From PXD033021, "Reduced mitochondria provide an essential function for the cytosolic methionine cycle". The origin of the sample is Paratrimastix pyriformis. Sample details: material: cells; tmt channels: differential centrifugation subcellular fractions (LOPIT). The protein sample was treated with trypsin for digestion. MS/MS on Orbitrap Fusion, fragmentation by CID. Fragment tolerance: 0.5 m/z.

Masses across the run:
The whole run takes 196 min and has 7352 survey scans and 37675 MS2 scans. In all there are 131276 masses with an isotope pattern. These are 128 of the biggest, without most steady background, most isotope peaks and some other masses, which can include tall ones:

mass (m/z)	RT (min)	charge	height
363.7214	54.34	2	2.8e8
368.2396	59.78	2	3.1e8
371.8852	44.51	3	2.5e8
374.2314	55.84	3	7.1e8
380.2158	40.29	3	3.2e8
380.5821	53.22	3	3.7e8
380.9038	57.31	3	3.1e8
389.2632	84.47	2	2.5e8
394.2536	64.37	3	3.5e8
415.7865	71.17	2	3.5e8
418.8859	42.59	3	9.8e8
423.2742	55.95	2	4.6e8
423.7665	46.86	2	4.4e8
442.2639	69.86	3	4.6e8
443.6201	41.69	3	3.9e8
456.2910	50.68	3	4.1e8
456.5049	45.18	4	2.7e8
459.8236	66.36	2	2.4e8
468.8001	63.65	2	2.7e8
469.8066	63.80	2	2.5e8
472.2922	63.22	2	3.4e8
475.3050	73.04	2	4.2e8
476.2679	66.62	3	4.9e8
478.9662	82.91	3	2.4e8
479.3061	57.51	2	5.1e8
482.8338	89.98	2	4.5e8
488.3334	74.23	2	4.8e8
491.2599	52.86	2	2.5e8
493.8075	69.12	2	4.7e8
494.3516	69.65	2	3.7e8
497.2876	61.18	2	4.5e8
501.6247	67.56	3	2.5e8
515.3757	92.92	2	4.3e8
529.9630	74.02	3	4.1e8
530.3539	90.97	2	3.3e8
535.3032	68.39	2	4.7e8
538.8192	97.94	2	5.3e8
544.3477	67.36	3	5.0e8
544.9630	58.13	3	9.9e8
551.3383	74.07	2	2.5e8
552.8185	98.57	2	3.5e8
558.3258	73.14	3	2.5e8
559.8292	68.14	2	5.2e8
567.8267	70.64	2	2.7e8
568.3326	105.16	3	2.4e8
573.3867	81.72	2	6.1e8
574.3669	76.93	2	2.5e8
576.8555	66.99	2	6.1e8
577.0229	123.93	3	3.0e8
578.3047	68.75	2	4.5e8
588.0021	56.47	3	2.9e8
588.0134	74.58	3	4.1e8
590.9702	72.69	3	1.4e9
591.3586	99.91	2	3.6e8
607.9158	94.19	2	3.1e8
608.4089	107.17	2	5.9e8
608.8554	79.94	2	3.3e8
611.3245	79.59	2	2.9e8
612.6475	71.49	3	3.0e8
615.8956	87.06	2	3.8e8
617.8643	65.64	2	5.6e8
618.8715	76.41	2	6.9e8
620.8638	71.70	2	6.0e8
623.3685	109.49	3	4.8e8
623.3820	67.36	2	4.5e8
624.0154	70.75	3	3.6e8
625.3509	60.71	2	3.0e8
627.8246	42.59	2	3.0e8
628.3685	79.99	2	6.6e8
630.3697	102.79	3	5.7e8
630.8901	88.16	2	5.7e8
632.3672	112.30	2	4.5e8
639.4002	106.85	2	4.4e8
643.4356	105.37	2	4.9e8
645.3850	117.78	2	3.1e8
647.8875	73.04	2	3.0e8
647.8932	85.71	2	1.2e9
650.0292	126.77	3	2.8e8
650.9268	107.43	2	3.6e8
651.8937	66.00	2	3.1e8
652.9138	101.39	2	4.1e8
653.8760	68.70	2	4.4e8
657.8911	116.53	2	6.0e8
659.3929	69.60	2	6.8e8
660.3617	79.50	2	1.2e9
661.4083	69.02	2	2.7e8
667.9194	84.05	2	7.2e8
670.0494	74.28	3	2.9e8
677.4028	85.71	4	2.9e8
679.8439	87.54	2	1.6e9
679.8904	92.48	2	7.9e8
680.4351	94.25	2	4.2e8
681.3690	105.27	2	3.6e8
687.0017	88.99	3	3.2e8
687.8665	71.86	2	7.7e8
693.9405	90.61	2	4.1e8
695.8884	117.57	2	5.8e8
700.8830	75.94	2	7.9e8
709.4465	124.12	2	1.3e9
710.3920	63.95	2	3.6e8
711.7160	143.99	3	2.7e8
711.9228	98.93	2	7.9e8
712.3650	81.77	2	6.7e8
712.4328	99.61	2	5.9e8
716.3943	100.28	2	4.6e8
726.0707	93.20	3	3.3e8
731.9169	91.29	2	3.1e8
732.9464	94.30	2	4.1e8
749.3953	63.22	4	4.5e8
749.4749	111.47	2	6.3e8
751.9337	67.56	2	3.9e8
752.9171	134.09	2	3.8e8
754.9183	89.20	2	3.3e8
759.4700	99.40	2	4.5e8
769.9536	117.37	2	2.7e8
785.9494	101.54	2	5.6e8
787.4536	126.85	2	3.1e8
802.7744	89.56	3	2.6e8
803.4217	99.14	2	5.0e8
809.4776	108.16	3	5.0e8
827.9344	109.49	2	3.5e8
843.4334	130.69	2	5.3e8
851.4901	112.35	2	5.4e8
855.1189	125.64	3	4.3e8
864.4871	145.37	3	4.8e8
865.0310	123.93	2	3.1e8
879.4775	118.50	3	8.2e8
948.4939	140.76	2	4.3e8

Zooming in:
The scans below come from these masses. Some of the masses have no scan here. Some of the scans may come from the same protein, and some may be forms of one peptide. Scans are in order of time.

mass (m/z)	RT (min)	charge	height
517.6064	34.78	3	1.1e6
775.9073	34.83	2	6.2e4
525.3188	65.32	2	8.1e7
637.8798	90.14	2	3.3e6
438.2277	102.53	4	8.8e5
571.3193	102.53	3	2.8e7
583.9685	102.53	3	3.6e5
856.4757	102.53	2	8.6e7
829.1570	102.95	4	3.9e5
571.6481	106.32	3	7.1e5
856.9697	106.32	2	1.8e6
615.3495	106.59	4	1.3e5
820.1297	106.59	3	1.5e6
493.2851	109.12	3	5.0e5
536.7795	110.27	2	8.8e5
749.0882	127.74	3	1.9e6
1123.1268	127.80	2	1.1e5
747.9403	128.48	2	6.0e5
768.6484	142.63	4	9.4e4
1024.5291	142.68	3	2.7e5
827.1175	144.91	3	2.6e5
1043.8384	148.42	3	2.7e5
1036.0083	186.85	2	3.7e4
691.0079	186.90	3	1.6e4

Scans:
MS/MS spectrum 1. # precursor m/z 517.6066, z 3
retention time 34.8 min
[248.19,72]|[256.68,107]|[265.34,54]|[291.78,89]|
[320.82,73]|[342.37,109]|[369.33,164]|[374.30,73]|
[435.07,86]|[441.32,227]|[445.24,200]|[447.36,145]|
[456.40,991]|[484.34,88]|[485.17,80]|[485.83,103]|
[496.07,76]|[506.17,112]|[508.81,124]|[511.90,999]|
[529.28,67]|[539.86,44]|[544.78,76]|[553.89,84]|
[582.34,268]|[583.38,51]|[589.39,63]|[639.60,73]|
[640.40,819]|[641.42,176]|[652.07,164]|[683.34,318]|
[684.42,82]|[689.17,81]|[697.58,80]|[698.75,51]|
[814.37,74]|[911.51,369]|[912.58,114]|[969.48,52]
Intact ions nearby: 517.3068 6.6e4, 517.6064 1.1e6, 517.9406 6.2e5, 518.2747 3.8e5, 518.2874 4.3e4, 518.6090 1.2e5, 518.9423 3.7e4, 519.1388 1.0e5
Match: (+229.16)-GPGAQPMTHAQAR
Confidence in the match: confident
Other candidates: none
Marked peaks: {"256.68": "b4++", "291.78": "y5++", "320.82": "b5++", "342.37": "y6++", "369.33": "b6++", "374.30": "y3", "435.07": "b7++", "441.32": "b3", "445.24": "y4", "447.36": "y8-H2O++", "456.40": "y8++", "484.34": "a4", "511.90": "prec-H2O+++", "544.78": "b9-H2O++", "553.89": "b9++", "582.34": "y5", "583.38": "y5 iso1", "589.39": "b10++", "640.40": "b5", "641.42": "b5 iso1", "683.34": "y6", "684.42": "y6 iso1", "689.17": "b12++", "814.37": "y7", "911.51": "y8", "912.58": "y8 iso1", "969.48": "b8"}

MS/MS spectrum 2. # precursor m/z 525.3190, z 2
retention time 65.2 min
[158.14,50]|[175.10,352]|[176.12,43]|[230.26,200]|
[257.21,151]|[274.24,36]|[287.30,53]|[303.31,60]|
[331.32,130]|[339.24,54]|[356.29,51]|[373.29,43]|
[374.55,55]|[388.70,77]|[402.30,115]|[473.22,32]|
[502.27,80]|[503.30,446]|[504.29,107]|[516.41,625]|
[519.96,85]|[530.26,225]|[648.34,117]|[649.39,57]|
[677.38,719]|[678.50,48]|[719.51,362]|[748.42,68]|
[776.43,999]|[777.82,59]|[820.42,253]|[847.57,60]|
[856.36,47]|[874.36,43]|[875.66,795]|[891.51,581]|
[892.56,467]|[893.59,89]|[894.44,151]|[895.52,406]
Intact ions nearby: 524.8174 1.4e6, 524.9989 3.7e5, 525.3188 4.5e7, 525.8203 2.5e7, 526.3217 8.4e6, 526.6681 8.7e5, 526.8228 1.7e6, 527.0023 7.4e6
Match: (+229.16)-TAQFVVR
Confidence in the match: confident
Other candidates: none
Marked peaks: {"158.14": "y1-NH3", "175.10": "y1", "257.21": "y2-NH3", "274.24": "y2", "303.31": "a1", "331.32": "b1", "356.29": "y3-NH3", "373.29": "y3", "402.30": "b2", "502.27": "a3", "516.41": "prec-H2O++", "530.26": "b3", "648.34": "y5", "677.38": "b4", "678.50": "b4 iso1", "719.51": "y6", "748.42": "a5", "776.43": "b5", "847.57": "a6", "875.66": "b6"}

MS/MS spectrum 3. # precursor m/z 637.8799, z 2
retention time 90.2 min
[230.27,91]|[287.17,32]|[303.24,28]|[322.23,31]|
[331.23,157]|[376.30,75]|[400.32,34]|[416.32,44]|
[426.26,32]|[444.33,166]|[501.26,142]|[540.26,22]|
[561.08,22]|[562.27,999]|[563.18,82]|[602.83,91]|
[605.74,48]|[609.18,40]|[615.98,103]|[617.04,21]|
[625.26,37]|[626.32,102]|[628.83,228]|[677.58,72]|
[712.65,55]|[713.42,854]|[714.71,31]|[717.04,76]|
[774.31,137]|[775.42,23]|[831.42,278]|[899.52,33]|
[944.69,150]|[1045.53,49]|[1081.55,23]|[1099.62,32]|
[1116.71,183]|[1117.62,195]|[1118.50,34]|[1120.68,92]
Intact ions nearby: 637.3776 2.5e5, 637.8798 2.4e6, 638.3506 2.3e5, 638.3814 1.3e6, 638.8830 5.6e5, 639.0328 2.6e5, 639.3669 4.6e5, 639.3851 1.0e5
Match: (+229.16)-TLGPDWK(+229.16)
Confidence in the match: confident
Other candidates: none
Marked peaks: {"303.24": "a1", "331.23": "b1", "376.30": "y1", "426.26": "b2-H2O", "444.33": "b2", "501.26": "b3", "562.27": "y2", "563.18": "y2 iso1", "628.83": "prec-H2O++", "677.58": "y3", "713.42": "b5", "774.31": "y4", "775.42": "y4 iso1", "831.42": "y5", "899.52": "b6", "944.69": "y6"}

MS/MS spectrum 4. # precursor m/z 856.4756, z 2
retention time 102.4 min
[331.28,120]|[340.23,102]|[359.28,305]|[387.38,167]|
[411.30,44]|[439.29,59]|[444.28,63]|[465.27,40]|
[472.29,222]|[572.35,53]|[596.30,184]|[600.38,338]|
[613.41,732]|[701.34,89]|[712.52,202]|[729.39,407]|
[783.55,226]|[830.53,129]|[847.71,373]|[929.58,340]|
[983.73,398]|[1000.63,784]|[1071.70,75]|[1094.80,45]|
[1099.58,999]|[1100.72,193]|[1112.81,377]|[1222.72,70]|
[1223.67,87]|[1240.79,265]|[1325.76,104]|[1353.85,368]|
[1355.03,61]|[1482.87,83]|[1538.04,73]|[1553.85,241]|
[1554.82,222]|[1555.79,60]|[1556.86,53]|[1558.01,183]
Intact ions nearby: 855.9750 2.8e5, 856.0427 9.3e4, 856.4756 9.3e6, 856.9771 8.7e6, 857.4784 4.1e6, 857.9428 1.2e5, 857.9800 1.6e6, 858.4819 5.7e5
Match: (+229.16)-ELQEEAAVPELVR
Confidence in the match: confident
Other candidates: none
Marked peaks: {"331.28": "a1", "359.28": "b1", "387.38": "y3", "444.28": "a2", "472.29": "b2", "572.35": "a3", "600.38": "b3", "613.41": "y5", "701.34": "a4", "712.52": "y6", "729.39": "b4", "783.55": "y7", "830.53": "a5", "847.71": "prec-H2O++", "929.58": "b6", "983.73": "y9", "1000.63": "b7", "1071.70": "a8", "1094.80": "y10-H2O", "1099.58": "b8", "1100.72": "b8 iso1", "1112.81": "y10", "1222.72": "y11-H2O", "1223.67": "y11-NH3", "1240.79": "y11", "1325.76": "b10", "1353.85": "y12", "1355.03": "y12 iso1", "1538.04": "b12"}

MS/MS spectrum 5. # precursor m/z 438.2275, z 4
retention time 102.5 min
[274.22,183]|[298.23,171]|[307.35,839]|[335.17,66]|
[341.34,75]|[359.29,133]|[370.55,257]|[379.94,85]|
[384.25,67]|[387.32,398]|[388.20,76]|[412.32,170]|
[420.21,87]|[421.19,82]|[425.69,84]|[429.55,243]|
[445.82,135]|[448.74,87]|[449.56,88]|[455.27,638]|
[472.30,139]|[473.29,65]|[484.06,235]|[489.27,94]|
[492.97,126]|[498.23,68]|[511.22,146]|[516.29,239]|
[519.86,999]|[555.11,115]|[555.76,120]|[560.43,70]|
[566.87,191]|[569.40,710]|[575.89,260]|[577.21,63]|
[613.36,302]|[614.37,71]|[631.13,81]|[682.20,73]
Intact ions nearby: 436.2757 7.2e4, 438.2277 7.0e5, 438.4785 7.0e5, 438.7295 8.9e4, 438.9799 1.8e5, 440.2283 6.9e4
Compared with scan 4, the neutral mass is about 37.94 Da heavier. The peaks in common include scan 4's b1, b2, y3 and y5.
Match: (+229.16)-ELQEEAAVPELVR with a calcium ion in place of two protons (+37.947 Da) (unlocalised)
Confidence in the match: fairly confident
Other candidates: none
Marked peaks: {"274.22": "y2", "307.35": "y5++", "359.29": "b1", "387.32": "y3", "388.20": "y3 iso1", "472.30": "b2", "498.23": "y4-H2O", "516.29": "y4", "519.86": "b7++", "560.43": "b8-H2O++", "569.40": "b8++", "575.89": "y10++", "613.36": "y5", "614.37": "y5 iso1"}

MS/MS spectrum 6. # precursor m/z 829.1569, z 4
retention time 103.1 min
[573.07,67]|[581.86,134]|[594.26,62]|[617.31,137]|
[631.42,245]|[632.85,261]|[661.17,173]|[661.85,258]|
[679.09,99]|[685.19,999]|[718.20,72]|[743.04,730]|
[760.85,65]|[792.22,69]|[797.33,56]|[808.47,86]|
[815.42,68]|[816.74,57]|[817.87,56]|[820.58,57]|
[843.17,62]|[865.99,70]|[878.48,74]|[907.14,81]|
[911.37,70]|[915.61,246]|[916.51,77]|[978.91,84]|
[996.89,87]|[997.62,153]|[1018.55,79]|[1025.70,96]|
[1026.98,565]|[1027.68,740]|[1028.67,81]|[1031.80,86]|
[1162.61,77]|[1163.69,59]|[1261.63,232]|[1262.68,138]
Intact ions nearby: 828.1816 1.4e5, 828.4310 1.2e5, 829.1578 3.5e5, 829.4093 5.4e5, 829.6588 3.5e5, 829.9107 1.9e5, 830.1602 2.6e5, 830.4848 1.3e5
Match: VLHAPVDWDEVPAEATVYGPGAQPMTHAQAR
Confidence in the match: fairly confident
Other candidates: none
Marked peaks: {"581.86": "b10++", "617.31": "b6", "631.42": "b11++", "632.85": "y12++", "685.19": "y20+++", "718.20": "y21+++", "743.04": "y14++", "792.22": "y15++", "797.33": "y7-NH3", "815.42": "b15++", "843.17": "y16++", "865.99": "b16++", "878.48": "y17++", "911.37": "y8", "915.61": "b17++", "978.91": "y19++", "996.89": "b18++", "1025.70": "b19++", "1026.98": "y20++", "1162.61": "b10", "1163.69": "b10 iso1", "1261.63": "b11", "1262.68": "b11 iso1"}

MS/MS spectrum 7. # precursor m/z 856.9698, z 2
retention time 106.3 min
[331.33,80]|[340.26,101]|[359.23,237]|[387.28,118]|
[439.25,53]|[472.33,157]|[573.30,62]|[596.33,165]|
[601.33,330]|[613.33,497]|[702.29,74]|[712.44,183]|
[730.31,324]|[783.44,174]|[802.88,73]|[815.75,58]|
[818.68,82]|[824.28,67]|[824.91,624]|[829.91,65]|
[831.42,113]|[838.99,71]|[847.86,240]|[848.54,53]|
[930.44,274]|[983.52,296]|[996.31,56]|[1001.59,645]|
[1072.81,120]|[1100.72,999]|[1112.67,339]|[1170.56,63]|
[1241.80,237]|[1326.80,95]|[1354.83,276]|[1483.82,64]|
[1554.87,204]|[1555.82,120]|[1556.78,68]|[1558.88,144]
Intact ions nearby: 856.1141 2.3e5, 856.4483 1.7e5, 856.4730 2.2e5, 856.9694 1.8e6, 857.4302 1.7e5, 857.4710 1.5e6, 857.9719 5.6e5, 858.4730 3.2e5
Relative to scan 4, this peptide measures about 0.99 Da heavier. The peaks in common include scan 4's b1, b2, y3, y5, y6, y7, y9 and y10.
Match: (+229.16)-ELQ(+0.98)EEAAVPELVR
Confidence in the match: confident
Other candidates: none
Marked peaks: {"331.33": "a1", "359.23": "b1", "387.28": "y3", "472.33": "b2", "573.30": "a3", "596.33": "y5-NH3", "601.33": "b3", "613.33": "y5", "702.29": "a4", "712.44": "y6", "730.31": "b4", "783.44": "y7", "831.42": "a5", "847.86": "prec-H2O++", "930.44": "b6", "983.52": "y9", "1001.59": "b7", "1100.72": "b8", "1112.67": "y10", "1241.80": "y11", "1326.80": "b10", "1354.83": "y12"}

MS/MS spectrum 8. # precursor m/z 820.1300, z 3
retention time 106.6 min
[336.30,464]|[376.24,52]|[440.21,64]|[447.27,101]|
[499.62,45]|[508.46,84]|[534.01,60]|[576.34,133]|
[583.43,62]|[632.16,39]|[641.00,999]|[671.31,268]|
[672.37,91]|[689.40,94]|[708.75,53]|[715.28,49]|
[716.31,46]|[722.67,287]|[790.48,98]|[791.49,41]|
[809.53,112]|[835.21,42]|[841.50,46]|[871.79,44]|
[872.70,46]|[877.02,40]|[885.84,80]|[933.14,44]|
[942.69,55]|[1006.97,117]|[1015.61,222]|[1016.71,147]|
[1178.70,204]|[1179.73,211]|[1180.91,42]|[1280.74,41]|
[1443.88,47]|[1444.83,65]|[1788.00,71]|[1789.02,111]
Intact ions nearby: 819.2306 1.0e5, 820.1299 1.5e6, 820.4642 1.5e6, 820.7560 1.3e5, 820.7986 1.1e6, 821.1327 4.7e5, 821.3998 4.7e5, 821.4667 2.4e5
Match: (+229.16)-GRLN(+0.98)GLPQVDYPQTLEAK(+229.16)
Confidence in the match: fairly confident
Other candidates: none
Marked peaks: {"336.30": "b4++", "376.24": "y1", "447.27": "y2", "508.46": "y7++", "534.01": "b8++", "576.34": "y3", "583.43": "b9++", "641.00": "b10++", "671.31": "b4", "689.40": "y4", "722.67": "b11++", "790.48": "y5", "791.49": "y5 iso1", "809.53": "y12++", "835.21": "b13++", "841.50": "b6", "933.14": "b15-H2O++", "1006.97": "b16++", "1015.61": "y7", "1016.71": "y7 iso1", "1178.70": "y8", "1280.74": "b10", "1443.88": "b11", "1788.00": "y14"}

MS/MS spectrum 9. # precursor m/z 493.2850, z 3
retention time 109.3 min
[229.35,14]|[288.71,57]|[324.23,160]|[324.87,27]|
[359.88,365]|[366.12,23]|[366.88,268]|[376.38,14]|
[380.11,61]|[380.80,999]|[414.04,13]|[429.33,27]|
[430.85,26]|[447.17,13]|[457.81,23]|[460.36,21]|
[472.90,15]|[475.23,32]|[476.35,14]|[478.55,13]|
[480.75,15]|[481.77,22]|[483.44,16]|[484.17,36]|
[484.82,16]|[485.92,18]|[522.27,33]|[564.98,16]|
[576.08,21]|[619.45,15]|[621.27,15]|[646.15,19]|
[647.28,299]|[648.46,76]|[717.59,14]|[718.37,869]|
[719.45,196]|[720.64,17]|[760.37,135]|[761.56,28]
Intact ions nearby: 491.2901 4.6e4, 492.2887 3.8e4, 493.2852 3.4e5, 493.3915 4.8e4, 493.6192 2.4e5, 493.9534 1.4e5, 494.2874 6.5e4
Match: (+229.16)-AAGM(+15.99)AIPVFSIR
Confidence in the match: confident
Other candidates: none
Marked peaks: {"324.23": "b5++", "359.88": "y6++", "380.80": "b6++", "522.27": "y4", "647.28": "b5", "648.46": "b5 iso1", "718.37": "y6", "719.45": "y6 iso1", "760.37": "b6", "761.56": "b6 iso1"}

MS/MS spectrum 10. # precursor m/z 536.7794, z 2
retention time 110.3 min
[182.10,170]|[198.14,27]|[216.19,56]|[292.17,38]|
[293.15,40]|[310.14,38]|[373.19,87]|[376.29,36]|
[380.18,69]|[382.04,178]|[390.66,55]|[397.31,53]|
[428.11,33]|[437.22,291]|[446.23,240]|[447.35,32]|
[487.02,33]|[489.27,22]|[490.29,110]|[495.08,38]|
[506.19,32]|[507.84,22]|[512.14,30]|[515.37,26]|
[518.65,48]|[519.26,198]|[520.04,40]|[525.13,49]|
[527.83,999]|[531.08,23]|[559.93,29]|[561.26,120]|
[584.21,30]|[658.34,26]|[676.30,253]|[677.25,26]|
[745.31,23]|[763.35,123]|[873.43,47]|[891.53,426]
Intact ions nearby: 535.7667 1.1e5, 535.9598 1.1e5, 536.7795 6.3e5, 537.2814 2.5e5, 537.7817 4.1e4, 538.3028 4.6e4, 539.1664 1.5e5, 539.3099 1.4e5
Match: (+229.16)-FLADSQY
Confidence in the match: confident
Other candidates: none
Marked peaks: {"182.10": "y1", "292.17": "y2-H2O", "293.15": "y2-NH3", "310.14": "y2", "380.18": "y3-NH3", "397.31": "y3", "490.29": "b2", "495.08": "y4-NH3", "512.14": "y4", "527.83": "prec-H2O++", "561.26": "b3", "658.34": "b4-H2O", "676.30": "b4", "677.25": "b4 iso1", "745.31": "b5-H2O", "763.35": "b5", "873.43": "b6-H2O", "891.53": "b6"}

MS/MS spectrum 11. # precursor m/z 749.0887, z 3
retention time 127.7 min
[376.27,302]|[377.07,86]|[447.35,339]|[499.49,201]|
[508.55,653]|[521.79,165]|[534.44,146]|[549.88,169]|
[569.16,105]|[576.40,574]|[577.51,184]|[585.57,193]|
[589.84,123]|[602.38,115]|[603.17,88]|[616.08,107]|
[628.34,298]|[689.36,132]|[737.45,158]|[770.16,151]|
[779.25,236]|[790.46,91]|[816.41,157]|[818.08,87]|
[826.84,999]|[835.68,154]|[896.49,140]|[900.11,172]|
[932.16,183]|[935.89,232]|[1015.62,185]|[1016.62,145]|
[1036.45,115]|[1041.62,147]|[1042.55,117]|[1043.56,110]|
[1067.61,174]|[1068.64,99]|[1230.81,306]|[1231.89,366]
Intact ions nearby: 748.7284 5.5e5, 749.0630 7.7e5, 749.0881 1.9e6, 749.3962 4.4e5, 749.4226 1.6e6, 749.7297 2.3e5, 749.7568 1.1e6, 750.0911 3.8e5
Against scan 8, this peptide measures about 213.12 Da lighter. The peaks in common include that scan's y1, y2, y3, y4, y5, y7 and y7++. Shifted by that mass, divided by the ion's charge: scan 8's b6 to 628.34 (b4 here), b10 to 1067.61 (b8 here), b10++ to 534.44 (b8++ here), b11 to 1230.81 (b9 here), b11++ to 616.08 (b9++ here).
Match: (+229.16)-LN(+0.98)GLPQVDYPQTLEAK(+229.16)
Confidence in the match: fairly confident
Other candidates: none
Marked peaks: {"376.27": "y1", "377.07": "y1 iso1", "447.35": "y2", "508.55": "y7++", "534.44": "b8++", "576.40": "y3", "577.51": "y3 iso1", "589.84": "y8++", "616.08": "b9++", "628.34": "b4", "689.36": "y4", "770.16": "b12-H2O++", "779.25": "b12++", "790.46": "y5", "835.68": "b13++", "900.11": "b14++", "1015.62": "y7", "1016.62": "y7 iso1", "1067.61": "b8", "1068.64": "b8 iso1", "1230.81": "b9"}

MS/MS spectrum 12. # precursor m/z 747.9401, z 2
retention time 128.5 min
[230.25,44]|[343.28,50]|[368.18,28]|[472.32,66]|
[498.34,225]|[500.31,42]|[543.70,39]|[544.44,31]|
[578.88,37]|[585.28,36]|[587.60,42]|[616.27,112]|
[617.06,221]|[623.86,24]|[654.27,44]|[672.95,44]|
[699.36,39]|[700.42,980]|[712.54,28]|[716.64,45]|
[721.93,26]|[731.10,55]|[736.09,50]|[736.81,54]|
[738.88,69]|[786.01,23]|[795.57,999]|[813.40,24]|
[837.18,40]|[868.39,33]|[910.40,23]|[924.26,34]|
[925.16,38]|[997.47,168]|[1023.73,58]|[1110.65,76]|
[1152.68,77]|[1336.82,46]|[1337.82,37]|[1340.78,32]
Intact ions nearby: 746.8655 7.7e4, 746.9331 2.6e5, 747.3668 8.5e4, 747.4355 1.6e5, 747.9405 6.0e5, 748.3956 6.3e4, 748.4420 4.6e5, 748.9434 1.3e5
Match: (+229.16)-IELDPAELPLR
Confidence in the match: confident
Other candidates: none
Marked peaks: {"343.28": "b1", "368.18": "y3-NH3", "472.32": "b2", "498.34": "y4", "585.28": "b3", "700.42": "b4", "738.88": "prec-H2O++", "795.57": "y7", "868.39": "b6", "910.40": "y8", "997.47": "b7", "1023.73": "y9", "1110.65": "b8", "1152.68": "y10"}

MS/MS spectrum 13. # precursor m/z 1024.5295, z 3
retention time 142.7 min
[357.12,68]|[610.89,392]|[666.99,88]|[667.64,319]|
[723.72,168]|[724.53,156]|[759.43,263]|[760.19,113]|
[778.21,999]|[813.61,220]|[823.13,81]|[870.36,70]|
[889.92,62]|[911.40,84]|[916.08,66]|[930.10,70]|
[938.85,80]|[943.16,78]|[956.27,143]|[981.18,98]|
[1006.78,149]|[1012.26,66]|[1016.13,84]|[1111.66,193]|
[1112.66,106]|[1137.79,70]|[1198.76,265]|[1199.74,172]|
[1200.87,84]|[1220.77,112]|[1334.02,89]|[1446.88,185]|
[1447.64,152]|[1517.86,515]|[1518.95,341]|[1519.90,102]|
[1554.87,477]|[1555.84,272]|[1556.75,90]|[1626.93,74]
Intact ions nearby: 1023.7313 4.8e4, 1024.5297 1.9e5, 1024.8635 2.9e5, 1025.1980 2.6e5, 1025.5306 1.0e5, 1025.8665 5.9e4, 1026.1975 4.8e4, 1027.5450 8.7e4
Match: (+229.16)-M(+15.99)LVC(+57.02)GEDLGLLAPC(+57.02)VSPIM(+15.99)SQYK(+229.16)
Confidence in the match: fairly confident
Other candidates: none
Marked peaks: {"610.89": "b9++", "667.64": "y3", "759.43": "b12++", "778.21": "y11++", "813.61": "y12++", "870.36": "y13++", "981.18": "b16++", "1111.66": "y7", "1112.66": "y7 iso1", "1198.76": "y8", "1199.74": "y8 iso1", "1220.77": "b9", "1334.02": "b10", "1446.88": "b11", "1517.86": "b12", "1518.95": "b12 iso1", "1554.87": "y11", "1555.84": "y11 iso1"}

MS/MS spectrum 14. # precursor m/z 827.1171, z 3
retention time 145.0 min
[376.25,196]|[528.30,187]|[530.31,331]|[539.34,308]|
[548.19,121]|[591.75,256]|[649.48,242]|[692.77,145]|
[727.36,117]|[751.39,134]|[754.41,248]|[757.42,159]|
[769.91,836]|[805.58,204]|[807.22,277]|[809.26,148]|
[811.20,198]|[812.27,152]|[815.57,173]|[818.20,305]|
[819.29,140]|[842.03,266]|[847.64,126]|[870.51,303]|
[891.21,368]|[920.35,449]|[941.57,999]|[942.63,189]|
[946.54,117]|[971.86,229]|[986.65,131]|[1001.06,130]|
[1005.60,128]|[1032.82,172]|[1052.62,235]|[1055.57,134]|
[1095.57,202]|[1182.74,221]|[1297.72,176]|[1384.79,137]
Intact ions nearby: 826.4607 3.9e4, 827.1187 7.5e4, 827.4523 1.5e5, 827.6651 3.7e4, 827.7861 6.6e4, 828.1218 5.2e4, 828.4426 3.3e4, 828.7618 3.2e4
Match: (+229.16)-EDLGLLAPC(+57.02)VSPIMSQYK(+229.16)
Confidence in the match: confident
Other candidates: none
Marked peaks: {"376.25": "y1", "539.34": "y2", "649.48": "b10++ or y3-H2O", "692.77": "b11++", "754.41": "y4", "757.42": "b5", "769.91": "y11++", "805.58": "y12++", "870.51": "b6", "941.57": "b7", "942.63": "b7 iso1", "1095.57": "y7", "1182.74": "y8", "1297.72": "b10", "1384.79": "b11"}

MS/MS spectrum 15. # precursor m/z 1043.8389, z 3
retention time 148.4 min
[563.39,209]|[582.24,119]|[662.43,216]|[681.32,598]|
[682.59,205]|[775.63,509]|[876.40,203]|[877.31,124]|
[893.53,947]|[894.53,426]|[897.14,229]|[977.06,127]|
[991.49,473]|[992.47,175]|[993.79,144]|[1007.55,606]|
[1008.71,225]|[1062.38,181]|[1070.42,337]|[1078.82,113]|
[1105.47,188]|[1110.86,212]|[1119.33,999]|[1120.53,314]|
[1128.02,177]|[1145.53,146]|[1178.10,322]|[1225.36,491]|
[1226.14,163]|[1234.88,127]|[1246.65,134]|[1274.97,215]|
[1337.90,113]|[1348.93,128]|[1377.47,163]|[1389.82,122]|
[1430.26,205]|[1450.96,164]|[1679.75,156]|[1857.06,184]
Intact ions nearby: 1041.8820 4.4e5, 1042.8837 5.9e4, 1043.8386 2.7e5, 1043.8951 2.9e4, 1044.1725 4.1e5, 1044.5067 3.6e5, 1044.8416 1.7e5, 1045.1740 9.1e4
Match: (+229.16)-FWVLTN(+0.98)SVC(+57.02)LYQDEHNPDVFYPR
Confidence in the match: fairly confident
Other candidates: none
Marked peaks: {"563.39": "b2", "582.24": "y4", "662.43": "b3", "681.32": "y5", "775.63": "b4", "876.40": "b5 or y7-NH3", "893.53": "y7", "894.53": "y7 iso1", "897.14": "y14++", "977.06": "y15++", "991.49": "b6", "992.47": "b6 iso1", "993.79": "b14++", "1007.55": "y8", "1008.71": "y8 iso1", "1062.38": "b15++", "1070.42": "y17++", "1078.82": "b7", "1119.33": "b16++", "1178.10": "y19++", "1225.36": "b18++", "1234.88": "y20++", "1274.97": "b19++", "1337.90": "b9", "1377.47": "y22++", "1450.96": "b10", "1679.75": "y13", "1857.06": "b13"}

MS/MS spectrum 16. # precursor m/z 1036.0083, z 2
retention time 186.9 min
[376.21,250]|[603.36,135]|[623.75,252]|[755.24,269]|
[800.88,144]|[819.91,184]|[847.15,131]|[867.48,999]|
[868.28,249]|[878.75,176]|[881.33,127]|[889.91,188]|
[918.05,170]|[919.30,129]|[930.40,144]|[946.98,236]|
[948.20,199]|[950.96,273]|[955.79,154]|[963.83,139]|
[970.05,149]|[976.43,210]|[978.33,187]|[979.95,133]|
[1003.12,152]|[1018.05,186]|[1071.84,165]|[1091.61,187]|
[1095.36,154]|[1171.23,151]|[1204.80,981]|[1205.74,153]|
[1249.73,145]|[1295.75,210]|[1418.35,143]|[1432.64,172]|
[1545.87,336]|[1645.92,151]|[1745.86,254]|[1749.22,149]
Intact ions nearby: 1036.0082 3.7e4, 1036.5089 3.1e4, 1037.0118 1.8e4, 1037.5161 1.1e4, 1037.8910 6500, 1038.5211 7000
Match: (+229.16)-SVGVGEFADLPLMAEFC(+57.02)
Confidence in the match: fairly confident
Other candidates: none
Marked peaks: {"867.48": "y7", "868.28": "y7 iso1", "976.43": "b8", "1091.61": "b9", "1095.36": "y9", "1204.80": "b10", "1205.74": "b10 iso1", "1545.87": "b13", "1745.86": "b15"}

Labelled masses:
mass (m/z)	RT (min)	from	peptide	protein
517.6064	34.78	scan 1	(+229.16)-GPGAQPMTHAQAR	4-alpha-glucanotransferase (A0ABQ8UTR8)
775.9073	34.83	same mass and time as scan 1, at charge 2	(+229.16)-GPGAQPMTHAQAR	4-alpha-glucanotransferase (A0ABQ8UTR8)
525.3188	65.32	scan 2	(+229.16)-TAQFVVR	4-alpha-glucanotransferase (A0ABQ8UTR8)
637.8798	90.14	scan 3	(+229.16)-TLGPDWK(+229.16)	4-alpha-glucanotransferase (A0ABQ8UTR8)
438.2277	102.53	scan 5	(+229.16)-ELQEEAAVPELVR + a calcium ion in place of two protons (+37.947 Da) (site open)	4-alpha-glucanotransferase (A0ABQ8UTR8)
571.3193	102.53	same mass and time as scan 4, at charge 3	(+229.16)-ELQEEAAVPELVR	4-alpha-glucanotransferase (A0ABQ8UTR8)
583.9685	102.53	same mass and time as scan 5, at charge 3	(+229.16)-ELQEEAAVPELVR with a calcium ion in place of two protons (+37.947 Da); the site is not settled	4-alpha-glucanotransferase (A0ABQ8UTR8)
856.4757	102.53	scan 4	(+229.16)-ELQEEAAVPELVR	4-alpha-glucanotransferase (A0ABQ8UTR8)
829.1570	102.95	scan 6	VLHAPVDWDEVPAEATVYGPGAQPMTHAQAR	4-alpha-glucanotransferase (A0ABQ8UTR8)
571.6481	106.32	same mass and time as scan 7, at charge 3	(+229.16)-ELQ(+0.98)EEAAVPELVR	4-alpha-glucanotransferase (A0ABQ8UTR8)
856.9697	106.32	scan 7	(+229.16)-ELQ(+0.98)EEAAVPELVR	4-alpha-glucanotransferase (A0ABQ8UTR8)
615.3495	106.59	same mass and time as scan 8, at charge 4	(+229.16)-GRLN(+0.98)GLPQVDYPQTLEAK(+229.16)	4-alpha-glucanotransferase (A0ABQ8UTR8)
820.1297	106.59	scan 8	(+229.16)-GRLN(+0.98)GLPQVDYPQTLEAK(+229.16)	4-alpha-glucanotransferase (A0ABQ8UTR8)
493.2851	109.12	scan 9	(+229.16)-AAGM(+15.99)AIPVFSIR	4-alpha-glucanotransferase (A0ABQ8UTR8)
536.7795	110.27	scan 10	(+229.16)-FLADSQY	4-alpha-glucanotransferase (A0ABQ8UTR8)
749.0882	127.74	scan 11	(+229.16)-LN(+0.98)GLPQVDYPQTLEAK(+229.16)	4-alpha-glucanotransferase (A0ABQ8UTR8)
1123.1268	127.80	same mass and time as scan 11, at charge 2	(+229.16)-LN(+0.98)GLPQVDYPQTLEAK(+229.16)	4-alpha-glucanotransferase (A0ABQ8UTR8)
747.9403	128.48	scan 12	(+229.16)-IELDPAELPLR	4-alpha-glucanotransferase (A0ABQ8UTR8)
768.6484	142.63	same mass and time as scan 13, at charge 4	(+229.16)-M(+15.99)LVC(+57.02)GEDLGLLAPC(+57.02)VSPIM(+15.99)SQYK(+229.16)	4-alpha-glucanotransferase (A0ABQ8UTR8)
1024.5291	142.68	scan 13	(+229.16)-M(+15.99)LVC(+57.02)GEDLGLLAPC(+57.02)VSPIM(+15.99)SQYK(+229.16)	4-alpha-glucanotransferase (A0ABQ8UTR8)
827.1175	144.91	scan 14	(+229.16)-EDLGLLAPC(+57.02)VSPIMSQYK(+229.16)	4-alpha-glucanotransferase (A0ABQ8UTR8)
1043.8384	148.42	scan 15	(+229.16)-FWVLTN(+0.98)SVC(+57.02)LYQDEHNPDVFYPR	4-alpha-glucanotransferase (A0ABQ8UTR8)
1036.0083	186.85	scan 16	(+229.16)-SVGVGEFADLPLMAEFC(+57.02)	4-alpha-glucanotransferase (A0ABQ8UTR8)
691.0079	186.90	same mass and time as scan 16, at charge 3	(+229.16)-SVGVGEFADLPLMAEFC(+57.02)	4-alpha-glucanotransferase (A0ABQ8UTR8)

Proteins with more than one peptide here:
- Scans 1, 2, 3, 4, 5, 6, 7, 8, 9, 10, 11, 12, 13, 14, 15 and 16: 14 peptides of 4-alpha-glucanotransferase (PAPYR_1866, A0ABQ8UTR8). These scans cover residues 235-245, 268-298, 309-315, 330-341, 345-361, 424-441, 467-473, 499-511, 751-773, 784-790 and 826-848 of its 1027 residues.